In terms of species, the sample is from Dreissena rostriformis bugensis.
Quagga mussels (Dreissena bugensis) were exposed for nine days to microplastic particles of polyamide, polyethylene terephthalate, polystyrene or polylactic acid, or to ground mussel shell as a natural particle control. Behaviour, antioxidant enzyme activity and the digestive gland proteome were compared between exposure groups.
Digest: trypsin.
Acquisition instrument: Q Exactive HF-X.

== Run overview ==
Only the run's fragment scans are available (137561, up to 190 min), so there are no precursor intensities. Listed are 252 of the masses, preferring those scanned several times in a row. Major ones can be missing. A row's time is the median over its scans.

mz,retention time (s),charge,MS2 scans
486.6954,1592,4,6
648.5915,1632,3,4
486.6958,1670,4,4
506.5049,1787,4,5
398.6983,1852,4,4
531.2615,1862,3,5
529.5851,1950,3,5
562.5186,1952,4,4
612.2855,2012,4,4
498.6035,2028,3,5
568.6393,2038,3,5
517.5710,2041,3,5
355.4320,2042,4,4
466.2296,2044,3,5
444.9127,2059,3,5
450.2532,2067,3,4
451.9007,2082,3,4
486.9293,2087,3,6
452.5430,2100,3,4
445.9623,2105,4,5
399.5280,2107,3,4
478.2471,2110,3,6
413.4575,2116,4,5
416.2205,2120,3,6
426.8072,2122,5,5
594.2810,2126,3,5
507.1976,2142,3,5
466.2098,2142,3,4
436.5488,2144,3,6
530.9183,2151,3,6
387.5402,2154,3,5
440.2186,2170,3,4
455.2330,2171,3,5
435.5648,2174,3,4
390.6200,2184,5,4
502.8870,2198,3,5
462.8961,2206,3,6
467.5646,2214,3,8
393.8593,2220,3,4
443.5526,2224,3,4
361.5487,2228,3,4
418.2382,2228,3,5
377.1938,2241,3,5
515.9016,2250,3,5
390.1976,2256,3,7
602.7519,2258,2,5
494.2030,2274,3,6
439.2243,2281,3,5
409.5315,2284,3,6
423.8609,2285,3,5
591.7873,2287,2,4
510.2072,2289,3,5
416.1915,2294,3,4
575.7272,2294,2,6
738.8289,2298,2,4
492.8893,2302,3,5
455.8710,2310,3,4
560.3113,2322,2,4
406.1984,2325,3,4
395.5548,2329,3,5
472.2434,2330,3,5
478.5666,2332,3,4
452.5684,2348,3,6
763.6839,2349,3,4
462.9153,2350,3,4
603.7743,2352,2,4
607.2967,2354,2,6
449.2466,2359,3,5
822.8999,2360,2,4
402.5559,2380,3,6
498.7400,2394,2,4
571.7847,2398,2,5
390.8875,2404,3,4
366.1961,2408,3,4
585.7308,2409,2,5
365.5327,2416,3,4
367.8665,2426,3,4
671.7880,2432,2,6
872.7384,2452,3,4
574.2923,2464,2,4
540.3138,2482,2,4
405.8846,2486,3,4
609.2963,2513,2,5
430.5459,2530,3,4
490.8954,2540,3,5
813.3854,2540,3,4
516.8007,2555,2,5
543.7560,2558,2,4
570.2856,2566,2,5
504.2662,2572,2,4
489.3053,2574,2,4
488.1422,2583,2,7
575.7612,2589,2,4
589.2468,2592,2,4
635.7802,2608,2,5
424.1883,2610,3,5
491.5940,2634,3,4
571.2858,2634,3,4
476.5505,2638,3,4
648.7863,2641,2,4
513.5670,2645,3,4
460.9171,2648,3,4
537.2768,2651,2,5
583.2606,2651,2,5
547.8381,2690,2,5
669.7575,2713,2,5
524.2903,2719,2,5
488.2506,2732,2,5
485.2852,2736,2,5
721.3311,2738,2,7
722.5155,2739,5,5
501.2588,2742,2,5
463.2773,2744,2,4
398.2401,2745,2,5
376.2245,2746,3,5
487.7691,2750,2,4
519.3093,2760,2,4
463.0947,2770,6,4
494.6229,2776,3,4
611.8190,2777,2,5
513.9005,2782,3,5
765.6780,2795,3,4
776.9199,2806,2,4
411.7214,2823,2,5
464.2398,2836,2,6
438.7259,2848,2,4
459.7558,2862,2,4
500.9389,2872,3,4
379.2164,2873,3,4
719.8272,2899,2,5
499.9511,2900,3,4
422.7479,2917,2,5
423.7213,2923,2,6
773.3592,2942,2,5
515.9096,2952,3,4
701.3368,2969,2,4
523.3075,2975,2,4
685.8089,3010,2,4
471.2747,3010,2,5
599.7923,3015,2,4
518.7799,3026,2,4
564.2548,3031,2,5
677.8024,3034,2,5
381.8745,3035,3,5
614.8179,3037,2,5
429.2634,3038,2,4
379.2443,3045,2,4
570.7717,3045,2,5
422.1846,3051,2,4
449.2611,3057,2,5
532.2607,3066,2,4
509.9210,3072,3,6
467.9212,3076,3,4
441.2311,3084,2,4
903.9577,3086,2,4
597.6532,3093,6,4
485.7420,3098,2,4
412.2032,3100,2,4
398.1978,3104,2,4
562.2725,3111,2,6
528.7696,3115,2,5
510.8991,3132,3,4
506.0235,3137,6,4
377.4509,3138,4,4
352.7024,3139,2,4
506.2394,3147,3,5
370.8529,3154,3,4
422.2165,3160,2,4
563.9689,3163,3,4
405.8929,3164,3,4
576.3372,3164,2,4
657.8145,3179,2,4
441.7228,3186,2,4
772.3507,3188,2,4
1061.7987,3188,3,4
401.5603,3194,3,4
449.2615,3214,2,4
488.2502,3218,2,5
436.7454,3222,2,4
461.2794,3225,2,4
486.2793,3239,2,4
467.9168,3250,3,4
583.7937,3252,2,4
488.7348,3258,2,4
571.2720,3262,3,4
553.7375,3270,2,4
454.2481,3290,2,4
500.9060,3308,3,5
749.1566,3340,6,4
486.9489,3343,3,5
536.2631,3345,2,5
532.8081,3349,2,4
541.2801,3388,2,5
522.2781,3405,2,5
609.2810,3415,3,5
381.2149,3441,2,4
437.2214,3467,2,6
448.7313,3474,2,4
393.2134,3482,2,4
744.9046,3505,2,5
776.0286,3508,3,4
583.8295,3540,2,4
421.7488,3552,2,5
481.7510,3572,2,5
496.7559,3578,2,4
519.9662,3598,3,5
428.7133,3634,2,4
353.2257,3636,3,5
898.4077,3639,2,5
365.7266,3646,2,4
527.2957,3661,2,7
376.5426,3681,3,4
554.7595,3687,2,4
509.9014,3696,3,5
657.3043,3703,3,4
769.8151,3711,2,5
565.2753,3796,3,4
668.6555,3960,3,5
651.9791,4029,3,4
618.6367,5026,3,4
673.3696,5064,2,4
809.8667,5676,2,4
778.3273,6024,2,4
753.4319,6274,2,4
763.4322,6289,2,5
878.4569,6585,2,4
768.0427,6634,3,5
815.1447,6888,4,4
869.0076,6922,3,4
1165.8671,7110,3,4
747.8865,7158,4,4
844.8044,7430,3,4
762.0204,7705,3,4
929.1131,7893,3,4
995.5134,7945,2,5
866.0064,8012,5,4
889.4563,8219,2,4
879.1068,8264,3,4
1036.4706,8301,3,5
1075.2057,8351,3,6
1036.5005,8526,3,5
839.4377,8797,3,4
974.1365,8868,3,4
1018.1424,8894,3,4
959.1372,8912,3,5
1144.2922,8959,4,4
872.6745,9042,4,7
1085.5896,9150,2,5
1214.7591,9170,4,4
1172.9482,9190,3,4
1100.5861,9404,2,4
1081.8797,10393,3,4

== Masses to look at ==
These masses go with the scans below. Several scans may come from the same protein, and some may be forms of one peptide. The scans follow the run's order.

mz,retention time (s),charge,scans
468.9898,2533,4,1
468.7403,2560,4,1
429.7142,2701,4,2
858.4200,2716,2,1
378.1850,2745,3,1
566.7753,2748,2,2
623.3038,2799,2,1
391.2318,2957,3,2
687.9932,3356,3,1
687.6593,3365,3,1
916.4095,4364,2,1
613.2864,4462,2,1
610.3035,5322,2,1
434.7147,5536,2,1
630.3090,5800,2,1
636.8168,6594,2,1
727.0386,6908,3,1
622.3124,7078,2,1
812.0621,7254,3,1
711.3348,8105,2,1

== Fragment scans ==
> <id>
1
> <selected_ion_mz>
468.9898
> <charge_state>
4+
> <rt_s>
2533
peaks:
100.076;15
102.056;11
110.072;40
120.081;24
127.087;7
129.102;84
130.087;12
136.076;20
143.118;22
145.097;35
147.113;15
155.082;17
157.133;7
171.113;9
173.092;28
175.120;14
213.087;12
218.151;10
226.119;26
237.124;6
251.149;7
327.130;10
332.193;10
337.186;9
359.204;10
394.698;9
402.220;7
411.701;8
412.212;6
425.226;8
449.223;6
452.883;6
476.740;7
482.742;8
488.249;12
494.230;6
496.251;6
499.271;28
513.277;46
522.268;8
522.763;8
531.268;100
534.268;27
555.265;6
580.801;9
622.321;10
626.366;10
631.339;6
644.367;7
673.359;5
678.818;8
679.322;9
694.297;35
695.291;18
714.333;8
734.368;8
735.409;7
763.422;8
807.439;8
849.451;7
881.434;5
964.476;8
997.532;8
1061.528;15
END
Suggested sequence: RLQDIHPDHEDAINAK selected as M+1
Chance of being right: 99%
Also possible: n/a
Source protein: Uncharacterized protein (DPMN_194383, A0A9D3Y057, Dreissena polymorpha)
Ion assignments: 147.11 is y1 | 218.15 is y2 | 332.19 is y3 | 631.34 is y6 | 449.22 is y8 2+ | 555.27 is y10 2+ | 513.28 is b4 | 626.37 is b5 | 763.42 is b6 | 488.25 is b8 2+ | 678.82 is b11 2+ | 452.88 is b11 3+ | 714.33 is b12 2+ | 129.10 is y1-H2O | 130.09 is y1-NH3 | 127.09 is b2-NH3 2+ | 496.25 is b4-NH3 | 102.06 is imm. E | 110.07 is imm. H | 679.32 is b11 2+ 13C

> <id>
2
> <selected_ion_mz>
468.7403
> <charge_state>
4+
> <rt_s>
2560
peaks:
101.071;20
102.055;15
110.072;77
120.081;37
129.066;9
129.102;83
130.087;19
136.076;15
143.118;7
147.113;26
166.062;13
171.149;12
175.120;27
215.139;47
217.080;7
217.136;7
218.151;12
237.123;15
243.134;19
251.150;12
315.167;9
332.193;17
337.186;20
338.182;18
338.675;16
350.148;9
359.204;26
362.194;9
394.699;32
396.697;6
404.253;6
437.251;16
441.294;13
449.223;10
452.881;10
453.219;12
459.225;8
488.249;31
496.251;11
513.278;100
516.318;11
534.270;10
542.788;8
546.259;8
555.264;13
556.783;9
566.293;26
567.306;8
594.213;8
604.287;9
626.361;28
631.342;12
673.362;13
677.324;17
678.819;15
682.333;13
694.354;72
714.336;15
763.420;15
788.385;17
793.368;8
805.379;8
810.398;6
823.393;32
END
Suggested sequence: RLQDIHPDHEDAINAK
Chance of being right: 99%
Also possible: n/a
Source protein: Uncharacterized protein (DPMN_194383, A0A9D3Y057, Dreissena polymorpha)
Ion assignments: 147.11 is y1 | 218.15 is y2 | 332.19 is y3 | 516.32 is y5 | 631.34 is y6 | 449.22 is y8 2+ | 555.26 is y10 2+ | 513.28 is b4 | 626.36 is b5 | 763.42 is b6 | 488.25 is b8 2+ | 556.78 is b9 2+ | 678.82 is b11 2+ | 452.88 is b11 3+ | 714.34 is b12 2+ | 129.10 is y1-H2O | 130.09 is y1-NH3 | 315.17 is y3-NH3 | 546.26 is y10-H2O 2+ | 793.37 is y14-NH3 2+ | 496.25 is b4-NH3 | 350.15 is int HPD | 594.21 is int PDHED | 101.07 is imm. Q | 102.06 is imm. E | 110.07 is imm. H | 453.22 is b11 3+ 13C

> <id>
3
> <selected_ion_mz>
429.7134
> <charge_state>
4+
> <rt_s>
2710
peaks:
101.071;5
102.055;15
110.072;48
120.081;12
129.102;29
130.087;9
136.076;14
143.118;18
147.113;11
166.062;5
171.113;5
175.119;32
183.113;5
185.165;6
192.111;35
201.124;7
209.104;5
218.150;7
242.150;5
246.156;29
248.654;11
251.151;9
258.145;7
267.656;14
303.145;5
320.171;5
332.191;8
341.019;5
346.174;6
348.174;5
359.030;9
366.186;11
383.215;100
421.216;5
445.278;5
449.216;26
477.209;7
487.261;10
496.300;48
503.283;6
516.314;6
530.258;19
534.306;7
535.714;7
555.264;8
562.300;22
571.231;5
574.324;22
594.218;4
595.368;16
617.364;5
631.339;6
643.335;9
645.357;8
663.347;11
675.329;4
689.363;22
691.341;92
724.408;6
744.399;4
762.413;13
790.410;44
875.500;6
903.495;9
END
Against scan 2, this peptide measures about 156.11 Da lighter. The peaks in common include that scan's y1, y2, y3, y5, y6 and y10 2+.
Suggested sequence: LQDIHPDHEDAINAK
Chance of being right: 99%
Also possible: n/a
Source protein: Uncharacterized protein (DPMN_194383, A0A9D3Y057, Dreissena polymorpha)
Ion assignments: 147.11 is y1 | 218.15 is y2 | 332.19 is y3 | 445.28 is y4 | 516.31 is y5 | 631.34 is y6 | 555.26 is y10 2+ | 242.15 is b2 | 129.10 is y1-H2O | 130.09 is y1-NH3 | 201.12 is y2-NH3 | 101.07 is imm. Q | 102.06 is imm. E | 110.07 is imm. H

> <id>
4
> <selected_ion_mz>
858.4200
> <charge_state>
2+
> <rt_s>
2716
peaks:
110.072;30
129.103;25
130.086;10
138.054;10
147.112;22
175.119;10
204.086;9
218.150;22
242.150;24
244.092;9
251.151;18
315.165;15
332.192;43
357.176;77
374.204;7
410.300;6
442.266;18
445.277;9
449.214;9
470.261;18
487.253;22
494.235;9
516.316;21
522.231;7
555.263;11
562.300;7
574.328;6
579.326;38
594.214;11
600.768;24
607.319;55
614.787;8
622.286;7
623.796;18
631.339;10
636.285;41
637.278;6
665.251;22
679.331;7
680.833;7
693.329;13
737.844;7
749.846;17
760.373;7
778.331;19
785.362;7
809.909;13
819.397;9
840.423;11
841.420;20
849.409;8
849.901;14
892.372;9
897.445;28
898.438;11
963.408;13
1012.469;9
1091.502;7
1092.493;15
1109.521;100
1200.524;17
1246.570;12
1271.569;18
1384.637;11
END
The same neutral mass as scan 3, at another charge and at about the same time. Shared peaks include that scan's b2, y1, y2, y3, y4, y5, y6 and y10 2+.
Suggested sequence: LQDIHPDHEDAINAK
Chance of being right: 99%
Also possible: n/a
Source protein: Uncharacterized protein (DPMN_194383, A0A9D3Y057, Dreissena polymorpha)
Ion assignments: 147.11 is y1 | 218.15 is y2 | 332.19 is y3 | 445.28 is y4 | 516.32 is y5 | 631.34 is y6 | 760.37 is y7 | 897.45 is y8 | 1012.47 is y9 | 1109.52 is y10 | 555.26 is y10 2+ | 1246.57 is y11 | 623.80 is y11 2+ | 737.84 is y13 2+ | 242.15 is b2 | 357.18 is b3 | 470.26 is b4 | 607.32 is b5 | 819.40 is b7 | 1200.52 is b10 | 600.77 is b10 2+ | 1271.57 is b11 | 636.29 is b11 2+ | 1384.64 is b12 | 749.85 is b13 2+ | 785.36 is b14 2+ | 129.10 is y1-H2O | 130.09 is y1-NH3 | 315.17 is y3-NH3 | 1091.50 is y10-H2O | 1092.49 is y10-NH3 | 614.79 is y11-H2O 2+ | 442.27 is a4 | 579.33 is a5 | 849.41 is prec-H2O 2+ | 849.90 is prec-NH3 2+ | 244.09 is int QD | 251.15 is int IH | 494.24 is int QDIH | 594.21 is int PDHED | 665.25 is int PDHEDA | 110.07 is imm. H

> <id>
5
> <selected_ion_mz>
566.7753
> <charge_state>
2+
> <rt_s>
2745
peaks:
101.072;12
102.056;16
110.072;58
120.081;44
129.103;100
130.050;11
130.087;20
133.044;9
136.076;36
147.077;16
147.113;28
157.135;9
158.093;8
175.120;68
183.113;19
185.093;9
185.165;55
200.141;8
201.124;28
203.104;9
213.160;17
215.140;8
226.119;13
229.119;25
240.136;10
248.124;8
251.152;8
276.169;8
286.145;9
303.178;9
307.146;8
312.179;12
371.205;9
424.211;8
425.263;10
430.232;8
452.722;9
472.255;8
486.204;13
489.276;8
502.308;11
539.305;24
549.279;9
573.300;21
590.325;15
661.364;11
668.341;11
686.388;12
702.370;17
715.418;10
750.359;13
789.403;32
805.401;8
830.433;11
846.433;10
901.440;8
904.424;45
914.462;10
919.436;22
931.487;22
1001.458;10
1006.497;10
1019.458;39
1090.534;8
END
Suggested sequence: LDDSYNLHR
Chance of being right: 99%
Also possible: n/a
Source protein: Uncharacterized protein (DPMN_194383, A0A9D3Y057, Dreissena polymorpha)
Ion assignments: 175.12 is y1 | 312.18 is y2 | 425.26 is y3 | 539.31 is y4 | 702.37 is y5 | 789.40 is y6 | 904.42 is y7 | 452.72 is y7 2+ | 1019.46 is y8 | 229.12 is b2 | 158.09 is y1-NH3 | 201.12 is a2 | 110.07 is imm. H | 136.08 is imm. Y

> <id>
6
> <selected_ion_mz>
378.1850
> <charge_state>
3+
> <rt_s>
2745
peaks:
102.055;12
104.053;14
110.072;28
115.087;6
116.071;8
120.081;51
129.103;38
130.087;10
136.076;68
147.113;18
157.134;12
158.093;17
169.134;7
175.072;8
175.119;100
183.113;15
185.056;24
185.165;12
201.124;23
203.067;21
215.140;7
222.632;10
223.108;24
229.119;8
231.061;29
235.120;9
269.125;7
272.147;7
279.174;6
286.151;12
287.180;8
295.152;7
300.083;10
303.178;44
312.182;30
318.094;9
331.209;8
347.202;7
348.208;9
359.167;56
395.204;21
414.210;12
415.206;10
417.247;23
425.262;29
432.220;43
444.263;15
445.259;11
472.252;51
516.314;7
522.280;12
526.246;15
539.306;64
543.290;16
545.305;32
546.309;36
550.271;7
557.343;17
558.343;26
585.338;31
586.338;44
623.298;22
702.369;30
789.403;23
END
Same neutral mass as scan 5, in a different charge state and at about the same time. Shared peaks include that scan's b2, y1, y2, y3, y4, y5 and y6.
Suggested sequence: LDDSYNLHR
Chance of being right: 99%
Also possible: n/a
Source protein: Uncharacterized protein (DPMN_194383, A0A9D3Y057, Dreissena polymorpha)
Ion assignments: 175.12 is y1 | 312.18 is y2 | 425.26 is y3 | 539.31 is y4 | 702.37 is y5 | 789.40 is y6 | 395.20 is y6 2+ | 229.12 is b2 | 158.09 is y1-NH3 | 295.15 is y2-NH3 | 522.28 is y4-NH3 | 201.12 is a2 | 300.08 is int DDS-H2O | 318.09 is int DDS | 110.07 is imm. H | 136.08 is imm. Y

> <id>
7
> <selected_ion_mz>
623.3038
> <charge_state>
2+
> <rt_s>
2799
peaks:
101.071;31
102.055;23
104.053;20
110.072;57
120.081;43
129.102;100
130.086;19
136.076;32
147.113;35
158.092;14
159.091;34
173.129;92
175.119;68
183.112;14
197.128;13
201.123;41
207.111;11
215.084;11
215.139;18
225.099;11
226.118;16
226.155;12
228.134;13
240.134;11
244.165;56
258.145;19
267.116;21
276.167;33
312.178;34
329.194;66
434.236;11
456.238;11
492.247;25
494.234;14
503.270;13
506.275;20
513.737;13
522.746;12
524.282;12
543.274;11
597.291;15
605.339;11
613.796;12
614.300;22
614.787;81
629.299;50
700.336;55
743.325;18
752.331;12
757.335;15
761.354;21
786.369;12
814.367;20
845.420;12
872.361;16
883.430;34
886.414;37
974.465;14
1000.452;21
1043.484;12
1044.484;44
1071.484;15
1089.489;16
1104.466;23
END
Suggested sequence: RDEVNEAWAR
Chance of being right: 98%
Also possible: n/a
Source protein: Uncharacterized protein (DPMN_194383, A0A9D3Y057, Dreissena polymorpha)
Ion assignments: 175.12 is y1 | 503.27 is y4 | 845.42 is y7 | 974.47 is y8 | 1089.49 is y9 | 614.30 is b5 | 743.33 is b6 | 814.37 is b7 | 1000.45 is b8 | 1071.48 is b9 | 158.09 is y1-NH3 | 786.37 is a7 | 1043.48 is a9 | 614.79 is prec-NH3 2+ | 102.06 is imm. E | 159.09 is imm. W
Looks chimeric with: SLGTWAHSETR, charge 2, m/z 622.80; its peaks: 201.12 is b2 | 258.15 is b3 | 276.17 is y2 | 629.30 is y5 | 700.34 is y6 | 886.41 is y7 | 1044.48 is y9

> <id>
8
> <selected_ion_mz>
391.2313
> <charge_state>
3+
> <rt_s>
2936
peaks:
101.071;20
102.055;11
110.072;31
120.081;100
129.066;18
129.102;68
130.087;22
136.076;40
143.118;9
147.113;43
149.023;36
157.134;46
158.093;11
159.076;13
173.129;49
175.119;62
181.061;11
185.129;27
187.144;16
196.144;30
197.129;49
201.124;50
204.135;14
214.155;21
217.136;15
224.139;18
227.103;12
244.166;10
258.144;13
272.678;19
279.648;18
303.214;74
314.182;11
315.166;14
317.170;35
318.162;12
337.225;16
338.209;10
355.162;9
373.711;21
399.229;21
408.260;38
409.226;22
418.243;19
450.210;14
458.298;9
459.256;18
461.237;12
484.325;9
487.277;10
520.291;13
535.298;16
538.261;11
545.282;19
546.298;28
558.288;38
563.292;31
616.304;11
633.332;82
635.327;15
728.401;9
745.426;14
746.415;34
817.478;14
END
Suggested sequence: QILALSQDKR
Chance of being right: 99%
Also possible: n/a
Source protein: BSD domain-containing protein (DPMN_044294, A0A9D4D206, Dreissena polymorpha)
Ion assignments: 175.12 is y1 | 303.21 is y2 | 418.24 is y3 | 546.30 is y4 | 633.33 is y5 | 317.17 is y5 2+ | 746.42 is y6 | 373.71 is y6 2+ | 409.23 is y7 2+ | 158.09 is y1-NH3 | 616.30 is y5-NH3 | 728.40 is y6-H2O | 224.14 is b2-H2O | 337.23 is b3-H2O | 338.21 is b3-NH3 | 408.26 is b4-H2O | 101.07 is a1 | 214.16 is a2

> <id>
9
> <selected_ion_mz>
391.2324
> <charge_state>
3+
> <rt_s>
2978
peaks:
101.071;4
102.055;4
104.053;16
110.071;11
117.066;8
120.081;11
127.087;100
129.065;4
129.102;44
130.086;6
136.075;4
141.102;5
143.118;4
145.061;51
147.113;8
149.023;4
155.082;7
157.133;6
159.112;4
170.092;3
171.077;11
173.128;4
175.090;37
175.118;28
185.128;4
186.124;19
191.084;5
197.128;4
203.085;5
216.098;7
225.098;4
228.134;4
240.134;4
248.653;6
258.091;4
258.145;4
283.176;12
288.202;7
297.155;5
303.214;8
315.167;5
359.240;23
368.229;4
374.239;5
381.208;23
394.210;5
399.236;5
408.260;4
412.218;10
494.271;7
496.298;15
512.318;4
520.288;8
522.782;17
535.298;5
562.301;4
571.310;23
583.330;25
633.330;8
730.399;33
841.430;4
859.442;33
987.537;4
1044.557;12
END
Same precursor as scan 8. Recurring here: that scan's y1, y2 and y5.
Suggested sequence: QILALSQDKR
Chance of being right: 85%
Also possible: n/a
Source protein: BSD domain-containing protein (DPMN_044294, A0A9D4D206, Dreissena polymorpha)
Ion assignments: 175.12 is y1 | 303.21 is y2 | 633.33 is y5 | 408.26 is b4-H2O | 101.07 is a1

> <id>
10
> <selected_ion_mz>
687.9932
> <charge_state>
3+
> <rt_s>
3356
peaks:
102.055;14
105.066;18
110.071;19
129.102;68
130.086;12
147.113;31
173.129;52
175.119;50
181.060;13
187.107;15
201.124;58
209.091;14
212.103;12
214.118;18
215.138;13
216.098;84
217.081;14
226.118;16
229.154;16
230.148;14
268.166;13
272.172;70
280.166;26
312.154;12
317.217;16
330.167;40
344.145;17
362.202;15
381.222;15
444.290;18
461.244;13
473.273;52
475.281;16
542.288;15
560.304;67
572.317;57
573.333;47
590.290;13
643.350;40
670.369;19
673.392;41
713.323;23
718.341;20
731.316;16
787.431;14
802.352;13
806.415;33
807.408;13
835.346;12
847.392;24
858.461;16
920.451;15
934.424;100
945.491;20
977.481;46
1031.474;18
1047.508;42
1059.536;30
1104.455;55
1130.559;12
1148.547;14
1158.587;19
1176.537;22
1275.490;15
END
Suggested sequence: TKDAGEEAENDDLISPQTK selected as M+1
Chance of being right: 99%
Also possible: n/a
Source protein: BSD domain-containing protein (DPMN_044294, A0A9D4D206, Dreissena polymorpha)
Ion assignments: 147.11 is y1 | 473.27 is y4 | 560.30 is y5 | 673.39 is y6 | 1130.56 is y10 | 230.15 is b2 | 731.32 is b7 | 802.35 is b8 | 1275.49 is b12 | 129.10 is y1-H2O | 130.09 is y1-NH3 | 542.29 is y5-H2O | 102.06 is imm. E

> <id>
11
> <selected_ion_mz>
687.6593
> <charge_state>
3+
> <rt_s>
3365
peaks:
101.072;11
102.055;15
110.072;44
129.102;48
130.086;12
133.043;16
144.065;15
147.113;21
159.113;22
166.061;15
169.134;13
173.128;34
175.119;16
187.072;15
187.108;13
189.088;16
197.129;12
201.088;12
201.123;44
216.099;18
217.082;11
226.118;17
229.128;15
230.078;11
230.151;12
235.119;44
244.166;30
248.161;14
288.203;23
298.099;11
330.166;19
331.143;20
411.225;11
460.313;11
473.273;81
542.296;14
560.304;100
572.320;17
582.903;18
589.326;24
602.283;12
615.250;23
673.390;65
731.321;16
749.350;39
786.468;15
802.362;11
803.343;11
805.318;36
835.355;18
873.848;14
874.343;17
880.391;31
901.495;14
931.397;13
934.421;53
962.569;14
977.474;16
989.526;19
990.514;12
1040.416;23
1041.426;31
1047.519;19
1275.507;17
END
Suggested sequence: TKDAGEEAENDDLISPQTK
Chance of being right: 99%
Also possible: n/a
Source protein: BSD domain-containing protein (DPMN_044294, A0A9D4D206, Dreissena polymorpha)
Ion assignments: 147.11 is y1 | 248.16 is y2 | 473.27 is y4 | 560.30 is y5 | 673.39 is y6 | 786.47 is y7 | 901.50 is y8 | 230.15 is b2 | 602.28 is b6 | 731.32 is b7 | 802.36 is b8 | 931.40 is b9 | 1275.51 is b12 | 129.10 is y1-H2O | 130.09 is y1-NH3 | 542.30 is y5-H2O | 101.07 is imm. Q | 102.06 is imm. E

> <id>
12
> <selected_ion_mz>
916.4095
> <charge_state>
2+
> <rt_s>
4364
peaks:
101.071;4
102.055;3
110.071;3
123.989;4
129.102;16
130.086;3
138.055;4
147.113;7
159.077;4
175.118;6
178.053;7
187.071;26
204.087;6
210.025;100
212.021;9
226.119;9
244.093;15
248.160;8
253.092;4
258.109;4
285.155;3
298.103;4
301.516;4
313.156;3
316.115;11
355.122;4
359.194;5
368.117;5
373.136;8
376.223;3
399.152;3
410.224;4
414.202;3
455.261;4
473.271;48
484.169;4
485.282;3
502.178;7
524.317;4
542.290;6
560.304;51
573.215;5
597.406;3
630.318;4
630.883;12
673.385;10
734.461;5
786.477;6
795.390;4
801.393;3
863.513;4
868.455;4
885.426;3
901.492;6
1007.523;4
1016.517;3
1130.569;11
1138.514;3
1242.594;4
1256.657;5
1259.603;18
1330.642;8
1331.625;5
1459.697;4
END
Compared with scan 11, this peptide measures about 229.15 Da lighter. The peaks in common include that scan's y1, y2, y4, y5, y6, y7 and y8. Shifted by that mass: that scan's b6 to 373.14 (b4 here), b7 to 502.18 (b5 here), b8 to 573.22 (b6 here).
Suggested sequence: DAGEEAENDDLISPQTK
Chance of being right: 99%
Also possible: n/a
Source protein: BSD domain-containing protein (DPMN_044294, A0A9D4D206, Dreissena polymorpha)
Ion assignments: 147.11 is y1 | 248.16 is y2 | 376.22 is y3 | 473.27 is y4 | 560.30 is y5 | 673.39 is y6 | 786.48 is y7 | 901.49 is y8 | 1016.52 is y9 | 1130.57 is y10 | 1259.60 is y11 | 1330.64 is y12 | 1459.70 is y13 | 187.07 is b2 | 244.09 is b3 | 373.14 is b4 | 502.18 is b5 | 573.22 is b6 | 129.10 is y1-H2O | 130.09 is y1-NH3 | 359.19 is y3-NH3 | 455.26 is y4-H2O | 542.29 is y5-H2O | 1242.59 is y11-NH3 | 355.12 is b4-H2O | 484.17 is b5-H2O | 159.08 is a2 | 226.12 is int PQ | 258.11 is int AGE | 298.10 is int GEE-H2O | 316.12 is int GEE | 414.20 is int SPQT | 101.07 is imm. Q | 102.06 is imm. E

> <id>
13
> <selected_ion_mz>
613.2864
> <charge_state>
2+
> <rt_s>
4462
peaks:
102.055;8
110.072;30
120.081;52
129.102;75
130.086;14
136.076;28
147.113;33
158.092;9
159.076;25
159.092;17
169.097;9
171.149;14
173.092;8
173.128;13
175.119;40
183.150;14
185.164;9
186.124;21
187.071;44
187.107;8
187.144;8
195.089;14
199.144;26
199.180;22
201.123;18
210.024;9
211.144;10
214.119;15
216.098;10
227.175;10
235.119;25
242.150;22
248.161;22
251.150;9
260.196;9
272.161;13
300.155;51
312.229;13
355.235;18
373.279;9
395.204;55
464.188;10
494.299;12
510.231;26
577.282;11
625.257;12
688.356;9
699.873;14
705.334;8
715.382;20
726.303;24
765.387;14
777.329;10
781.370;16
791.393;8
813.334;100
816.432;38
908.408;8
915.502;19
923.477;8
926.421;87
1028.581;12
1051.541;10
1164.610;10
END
Suggested sequence: DAILSTDDYGR
Chance of being right: 99%
Also possible: n/a
Source protein: Uncharacterized protein (DPMN_194383, A0A9D3Y057, Dreissena polymorpha)
Ion assignments: 175.12 is y1 | 395.20 is y3 | 510.23 is y4 | 625.26 is y5 | 726.30 is y6 | 813.33 is y7 | 926.42 is y8 | 187.07 is b2 | 300.16 is b3 | 158.09 is y1-NH3 | 908.41 is y8-H2O | 159.08 is a2 | 272.16 is a3 | 136.08 is imm. Y
Looks chimeric with: VVLVTGAGQGLGR, charge 2, m/z 613.86; its peaks: 199.14 is b2 | 312.23 is b3 | 715.38 is y8 | 816.43 is y9 | 915.50 is y10 | 1028.58 is y11

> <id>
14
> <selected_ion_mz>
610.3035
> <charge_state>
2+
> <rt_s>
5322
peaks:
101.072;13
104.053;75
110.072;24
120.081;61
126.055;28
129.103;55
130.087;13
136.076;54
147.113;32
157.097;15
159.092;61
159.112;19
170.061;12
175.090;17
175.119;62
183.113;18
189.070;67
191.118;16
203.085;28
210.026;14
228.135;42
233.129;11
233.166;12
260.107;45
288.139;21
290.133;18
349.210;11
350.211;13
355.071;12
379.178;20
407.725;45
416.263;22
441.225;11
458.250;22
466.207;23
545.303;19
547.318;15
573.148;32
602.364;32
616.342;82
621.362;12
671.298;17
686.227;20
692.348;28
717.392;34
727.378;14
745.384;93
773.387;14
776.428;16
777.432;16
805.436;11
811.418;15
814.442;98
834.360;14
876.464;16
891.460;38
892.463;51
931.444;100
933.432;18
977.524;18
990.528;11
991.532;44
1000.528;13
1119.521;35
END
Suggested sequence: VGMWEAELQR selected as M+1
Chance of being right: 99%
Also possible: n/a
Source protein: BSD domain-containing protein (DPMN_044294, A0A9D4D206, Dreissena polymorpha)
Ion assignments: 175.12 is y1 | 416.26 is y3 | 545.30 is y4 | 616.34 is y5 | 745.38 is y6 | 1119.52 is y9 | 157.10 is b2 | 288.14 is b3 | 727.38 is y6-H2O | 129.10 is a2 | 101.07 is imm. Q | 104.05 is imm. M | 159.09 is imm. W

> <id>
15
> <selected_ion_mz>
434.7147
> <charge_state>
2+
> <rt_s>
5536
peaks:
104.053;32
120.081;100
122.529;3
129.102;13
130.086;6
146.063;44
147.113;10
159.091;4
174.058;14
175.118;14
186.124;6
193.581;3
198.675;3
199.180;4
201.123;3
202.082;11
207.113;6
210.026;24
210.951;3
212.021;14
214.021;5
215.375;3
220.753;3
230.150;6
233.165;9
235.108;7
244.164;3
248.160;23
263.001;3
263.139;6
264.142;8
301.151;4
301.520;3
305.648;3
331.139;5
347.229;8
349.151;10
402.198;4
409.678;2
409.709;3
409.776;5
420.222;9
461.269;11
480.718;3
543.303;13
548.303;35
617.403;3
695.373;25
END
Suggested sequence: [Acetyl]-MFSNVTK
Chance of being right: 99%
Also possible: n/a
Source protein: BSD domain-containing protein (DPMN_044294, A0A9D4D206, Dreissena polymorpha)
Ion assignments: 147.11 is y1 | 248.16 is y2 | 347.23 is y3 | 461.27 is y4 | 548.30 is y5 | 695.37 is y6 | 174.06 is b1 | 129.10 is y1-H2O | 130.09 is y1-NH3 | 230.15 is y2-H2O | 146.06 is a1 | 201.12 is int VT | 202.08 is int SN | 207.11 is int FS-CO | 235.11 is int FS | 301.15 is int SNV | 331.14 is int FSN-H2O | 349.15 is int FSN | 402.20 is int SNVT | 104.05 is imm. M | 120.08 is imm. F

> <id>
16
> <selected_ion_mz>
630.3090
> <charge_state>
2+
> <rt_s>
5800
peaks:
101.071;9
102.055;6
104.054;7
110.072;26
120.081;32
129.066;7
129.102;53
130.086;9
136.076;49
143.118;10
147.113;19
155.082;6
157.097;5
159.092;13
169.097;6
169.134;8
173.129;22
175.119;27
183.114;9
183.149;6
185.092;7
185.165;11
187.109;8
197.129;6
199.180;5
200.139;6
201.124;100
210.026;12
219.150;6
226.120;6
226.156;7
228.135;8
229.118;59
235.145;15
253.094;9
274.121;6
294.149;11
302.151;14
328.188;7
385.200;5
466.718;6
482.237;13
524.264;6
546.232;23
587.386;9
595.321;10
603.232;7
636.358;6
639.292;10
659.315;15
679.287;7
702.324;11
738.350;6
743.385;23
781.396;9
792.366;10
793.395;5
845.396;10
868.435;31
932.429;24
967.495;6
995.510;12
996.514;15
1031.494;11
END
Suggested sequence: DLVSWIHDM[Oxidation]K
Chance of being right: 99%
Also possible: n/a
Source protein: Uncharacterized protein (DPMN_194383, A0A9D3Y057, Dreissena polymorpha)
Ion assignments: 147.11 is y1 | 294.15 is y2 | 546.23 is y4 | 659.32 is y5 | 845.40 is y6 | 932.43 is y7 | 466.72 is y7 2+ | 1031.49 is y8 | 229.12 is b2 | 328.19 is b3 | 129.10 is y1-H2O | 130.09 is y1-NH3 | 482.24 is y4-CH4SO | 595.32 is y5-CH4SO | 781.40 is y6-CH4SO | 868.44 is y7-CH4SO | 967.50 is y8-CH4SO | 201.12 is a2 | 524.26 is int SWIH | 104.05 is imm. M | 110.07 is imm. H | 159.09 is imm. W

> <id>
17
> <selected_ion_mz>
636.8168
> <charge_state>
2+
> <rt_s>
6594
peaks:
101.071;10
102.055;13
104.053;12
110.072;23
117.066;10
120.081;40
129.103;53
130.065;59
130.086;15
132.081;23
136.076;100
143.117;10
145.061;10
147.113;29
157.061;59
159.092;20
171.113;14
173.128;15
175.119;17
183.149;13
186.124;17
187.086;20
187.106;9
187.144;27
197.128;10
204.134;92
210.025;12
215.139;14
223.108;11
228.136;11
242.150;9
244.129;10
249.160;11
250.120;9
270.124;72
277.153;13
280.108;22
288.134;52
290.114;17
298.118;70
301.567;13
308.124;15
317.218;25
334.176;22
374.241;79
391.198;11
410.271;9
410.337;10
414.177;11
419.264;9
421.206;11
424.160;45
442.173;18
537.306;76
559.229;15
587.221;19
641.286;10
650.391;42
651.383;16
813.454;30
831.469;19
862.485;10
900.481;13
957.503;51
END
Suggested sequence: EWGSYLYGIGK
Chance of being right: 99%
Also possible: n/a
Source protein: BSD domain-containing protein (DPMN_044294, A0A9D4D206, Dreissena polymorpha)
Ion assignments: 147.11 is y1 | 204.13 is y2 | 317.22 is y3 | 374.24 is y4 | 537.31 is y5 | 650.39 is y6 | 813.45 is y7 | 900.48 is y8 | 957.50 is y9 | 129.10 is y1-H2O | 130.09 is y1-NH3 | 186.12 is y2-H2O | 187.11 is y2-NH3 | 298.12 is b2-H2O | 442.17 is b4-H2O | 102.06 is a1 | 288.13 is a2 | 117.07 is int GS-CO | 143.12 is int GI-CO | 145.06 is int GS | 171.11 is int GI | 228.14 is int GIG | 249.16 is int YL-CO | 277.15 is int YL | 290.11 is int GSY-H2O | 308.12 is int GSY | 334.18 is int LYG | 391.20 is int YGIG | 421.21 is int GSYL | 136.08 is imm. Y | 159.09 is imm. W

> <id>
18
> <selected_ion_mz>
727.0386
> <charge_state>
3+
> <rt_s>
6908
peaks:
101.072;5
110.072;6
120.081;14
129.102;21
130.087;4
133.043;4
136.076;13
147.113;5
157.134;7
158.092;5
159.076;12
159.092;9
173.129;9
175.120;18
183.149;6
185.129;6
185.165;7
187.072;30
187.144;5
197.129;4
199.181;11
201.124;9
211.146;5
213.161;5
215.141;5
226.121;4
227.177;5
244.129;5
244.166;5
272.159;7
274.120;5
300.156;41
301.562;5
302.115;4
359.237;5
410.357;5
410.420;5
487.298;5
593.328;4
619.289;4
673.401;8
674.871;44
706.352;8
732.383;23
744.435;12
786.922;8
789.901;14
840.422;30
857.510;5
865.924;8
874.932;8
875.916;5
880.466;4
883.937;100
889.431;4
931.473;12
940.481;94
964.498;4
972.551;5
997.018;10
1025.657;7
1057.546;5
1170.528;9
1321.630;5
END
Relative to scan 13, the neutral mass is about 953.54 Da heavier. Shared peaks include that scan's b2, b3 and y1.
Suggested sequence: DAILSTDDYGRDLASVQALR
Chance of being right: 99%
Also possible: n/a
Source protein: Uncharacterized protein (DPMN_194383, A0A9D3Y057, Dreissena polymorpha)
Ion assignments: 175.12 is y1 | 359.24 is y3 | 487.30 is y4 | 673.40 is y6 | 744.44 is y7 | 972.55 is y9 | 674.87 is y12 2+ | 732.38 is y13 2+ | 789.90 is y14 2+ | 840.42 is y15 2+ | 883.94 is y16 2+ | 940.48 is y17 2+ | 997.02 is y18 2+ | 187.07 is b2 | 300.16 is b3 | 158.09 is y1-NH3 | 874.93 is y16-H2O 2+ | 931.47 is y17-H2O 2+ | 159.08 is a2 | 272.16 is a3 | 157.13 is int AI-CO | 173.13 is int LS-CO | 185.13 is int AI | 199.18 is int IL-CO | 201.12 is int LS | 227.18 is int IL | 101.07 is imm. Q | 136.08 is imm. Y

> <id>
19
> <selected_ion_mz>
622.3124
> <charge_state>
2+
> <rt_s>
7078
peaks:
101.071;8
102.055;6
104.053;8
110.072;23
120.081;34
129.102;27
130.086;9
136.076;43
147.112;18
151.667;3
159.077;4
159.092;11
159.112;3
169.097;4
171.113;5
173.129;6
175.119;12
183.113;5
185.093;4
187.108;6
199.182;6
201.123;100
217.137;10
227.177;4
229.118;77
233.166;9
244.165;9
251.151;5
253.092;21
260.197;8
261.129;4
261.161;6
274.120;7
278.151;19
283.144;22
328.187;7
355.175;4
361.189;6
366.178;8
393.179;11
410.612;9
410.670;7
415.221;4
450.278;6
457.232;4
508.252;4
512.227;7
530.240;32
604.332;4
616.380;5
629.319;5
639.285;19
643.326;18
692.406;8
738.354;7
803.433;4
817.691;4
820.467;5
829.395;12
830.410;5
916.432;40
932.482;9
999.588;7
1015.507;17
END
Compared with scan 16, this peptide measures about 15.99 Da lighter. The peaks in common include scan 16's b2, b3 and y1. Shifted by that mass: scan 16's y2 to 278.15, y4 to 530.24, y5 to 643.33, y6 to 829.40, y7 to 916.43.
Suggested sequence: DLVSWIHDMK
Chance of being right: 99%
Also possible: n/a
Source protein: Uncharacterized protein (DPMN_194383, A0A9D3Y057, Dreissena polymorpha)
Ion assignments: 147.11 is y1 | 278.15 is y2 | 393.18 is y3 | 530.24 is y4 | 643.33 is y5 | 829.40 is y6 | 916.43 is y7 | 1015.51 is y8 | 508.25 is y8 2+ | 229.12 is b2 | 328.19 is b3 | 415.22 is b4 | 129.10 is y1-H2O | 130.09 is y1-NH3 | 261.13 is y2-NH3 | 512.23 is y4-H2O | 201.12 is a2 | 159.11 is int VS-CO | 169.10 is int VS-H2O | 187.11 is int VS | 251.15 is int IH | 253.09 is int HD | 274.12 is int SW | 366.18 is int IHD | 104.05 is imm. M | 110.07 is imm. H | 159.09 is imm. W

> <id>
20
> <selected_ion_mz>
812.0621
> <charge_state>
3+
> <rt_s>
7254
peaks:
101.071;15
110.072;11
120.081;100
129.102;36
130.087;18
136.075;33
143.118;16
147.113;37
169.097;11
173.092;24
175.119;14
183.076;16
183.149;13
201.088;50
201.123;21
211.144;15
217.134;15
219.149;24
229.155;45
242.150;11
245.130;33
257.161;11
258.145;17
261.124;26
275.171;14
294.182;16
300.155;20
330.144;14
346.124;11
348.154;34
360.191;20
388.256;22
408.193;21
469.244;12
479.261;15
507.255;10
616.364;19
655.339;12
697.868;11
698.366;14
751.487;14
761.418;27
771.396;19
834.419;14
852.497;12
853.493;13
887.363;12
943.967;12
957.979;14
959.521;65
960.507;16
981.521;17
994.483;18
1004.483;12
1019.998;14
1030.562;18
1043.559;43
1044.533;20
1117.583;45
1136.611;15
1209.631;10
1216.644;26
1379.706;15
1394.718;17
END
Suggested sequence: EAFVTSEEFGQDLEHVEVLQK
Chance of being right: 99%
Also possible: n/a
Source protein: Uncharacterized protein (DPMN_194383, A0A9D3Y057, Dreissena polymorpha)
Ion assignments: 147.11 is y1 | 275.17 is y2 | 388.26 is y3 | 616.36 is y5 | 852.50 is y7 | 981.52 is y8 | 1209.63 is y10 | 1394.72 is y12 | 697.87 is y12 2+ | 771.40 is y13 2+ | 943.97 is y16 2+ | 994.48 is y17 2+ | 201.09 is b2 | 348.15 is b3 | 129.10 is y1-H2O | 130.09 is y1-NH3 | 257.16 is y2-H2O | 258.15 is y2-NH3 | 183.08 is b2-H2O | 330.14 is b3-H2O | 173.09 is a2 | 346.12 is int SEE | 479.26 is int LEHV | 101.07 is imm. Q | 110.07 is imm. H | 120.08 is imm. F | 698.37 is y12 2+ 13C

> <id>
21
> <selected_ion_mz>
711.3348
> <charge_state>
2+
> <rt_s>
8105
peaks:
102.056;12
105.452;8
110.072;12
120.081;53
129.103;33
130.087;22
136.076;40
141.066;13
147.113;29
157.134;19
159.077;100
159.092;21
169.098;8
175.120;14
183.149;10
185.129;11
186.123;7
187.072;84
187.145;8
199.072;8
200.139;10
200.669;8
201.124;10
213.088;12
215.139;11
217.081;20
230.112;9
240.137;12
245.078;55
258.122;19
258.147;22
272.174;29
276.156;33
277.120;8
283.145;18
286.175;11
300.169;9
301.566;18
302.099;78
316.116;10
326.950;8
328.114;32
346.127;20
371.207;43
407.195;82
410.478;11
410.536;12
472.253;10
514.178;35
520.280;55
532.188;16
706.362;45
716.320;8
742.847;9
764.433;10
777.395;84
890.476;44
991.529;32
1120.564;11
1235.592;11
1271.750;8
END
Suggested sequence: DADETIAWIMEK
Chance of being right: 99%
Also possible: n/a
Source protein: Uncharacterized protein (DPMN_194383, A0A9D3Y057, Dreissena polymorpha)
Ion assignments: 147.11 is y1 | 276.16 is y2 | 407.20 is y3 | 520.28 is y4 | 706.36 is y5 | 777.40 is y6 | 890.48 is y7 | 991.53 is y8 | 1120.56 is y9 | 1235.59 is y10 | 187.07 is b2 | 302.10 is b3 | 532.19 is b5 | 716.32 is b7 | 129.10 is y1-H2O | 130.09 is y1-NH3 | 258.15 is y2-H2O | 514.18 is b5-H2O | 159.08 is a2 | 157.13 is int IA-CO | 185.13 is int IA | 187.15 is int TI-CO | 215.14 is int TI | 217.08 is int DE-CO | 245.08 is int DE | 258.12 is int AW | 272.17 is int WI-CO | 286.18 is int TIA | 300.17 is int WI | 316.12 is int ADE | 328.11 is int DET-H2O | 346.13 is int DET | 371.21 is int IAW | 472.25 is int TIAW | 102.06 is imm. E | 159.09 is imm. W

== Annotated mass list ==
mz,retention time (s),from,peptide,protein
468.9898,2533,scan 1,RLQDIHPDHEDAINAK selected as M+1,Uncharacterized protein (A0A9D3Y057)
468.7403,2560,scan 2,RLQDIHPDHEDAINAK,Uncharacterized protein (A0A9D3Y057)
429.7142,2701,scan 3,LQDIHPDHEDAINAK,Uncharacterized protein (A0A9D3Y057)
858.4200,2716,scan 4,LQDIHPDHEDAINAK,Uncharacterized protein (A0A9D3Y057)
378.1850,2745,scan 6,LDDSYNLHR,Uncharacterized protein (A0A9D3Y057)
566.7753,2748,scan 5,LDDSYNLHR,Uncharacterized protein (A0A9D3Y057)
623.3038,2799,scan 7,RDEVNEAWAR,Uncharacterized protein (A0A9D3Y057)
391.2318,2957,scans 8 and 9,QILALSQDKR,BSD domain-containing protein (A0A9D4D206)
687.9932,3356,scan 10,TKDAGEEAENDDLISPQTK selected as M+1,BSD domain-containing protein (A0A9D4D206)
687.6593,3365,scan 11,TKDAGEEAENDDLISPQTK,BSD domain-containing protein (A0A9D4D206)
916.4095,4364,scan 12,DAGEEAENDDLISPQTK,BSD domain-containing protein (A0A9D4D206)
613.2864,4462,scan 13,DAILSTDDYGR,Uncharacterized protein (A0A9D3Y057)
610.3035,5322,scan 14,VGMWEAELQR selected as M+1,BSD domain-containing protein (A0A9D4D206)
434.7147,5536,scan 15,[Acetyl]-MFSNVTK,BSD domain-containing protein (A0A9D4D206)
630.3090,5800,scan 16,DLVSWIHDM[Oxidation]K,Uncharacterized protein (A0A9D3Y057)
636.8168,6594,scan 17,EWGSYLYGIGK,BSD domain-containing protein (A0A9D4D206)
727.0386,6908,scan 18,DAILSTDDYGRDLASVQALR,Uncharacterized protein (A0A9D3Y057)
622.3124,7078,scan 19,DLVSWIHDMK,Uncharacterized protein (A0A9D3Y057)
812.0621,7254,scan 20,EAFVTSEEFGQDLEHVEVLQK,Uncharacterized protein (A0A9D3Y057)
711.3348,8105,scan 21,DADETIAWIMEK,Uncharacterized protein (A0A9D3Y057)

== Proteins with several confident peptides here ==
- Scans 1, 2, 3, 4, 5, 6, 7, 13, 16, 18, 19, 20 and 21: 9 peptides of Uncharacterized protein (DPMN_194383, A0A9D3Y057, Dreissena polymorpha). These scans cover residues 52-72, 113-122, 146-177, 203-218, 240-248 and 255-264 of its 295 residues.
- Scans 8, 9, 10, 11, 12, 14, 15 and 17: 6 peptides of BSD domain-containing protein (DPMN_044294, A0A9D4D206, Dreissena polymorpha). These scans cover residues 1-7, 47-65, 81-91, 154-163 and 320-329 of its 361 residues.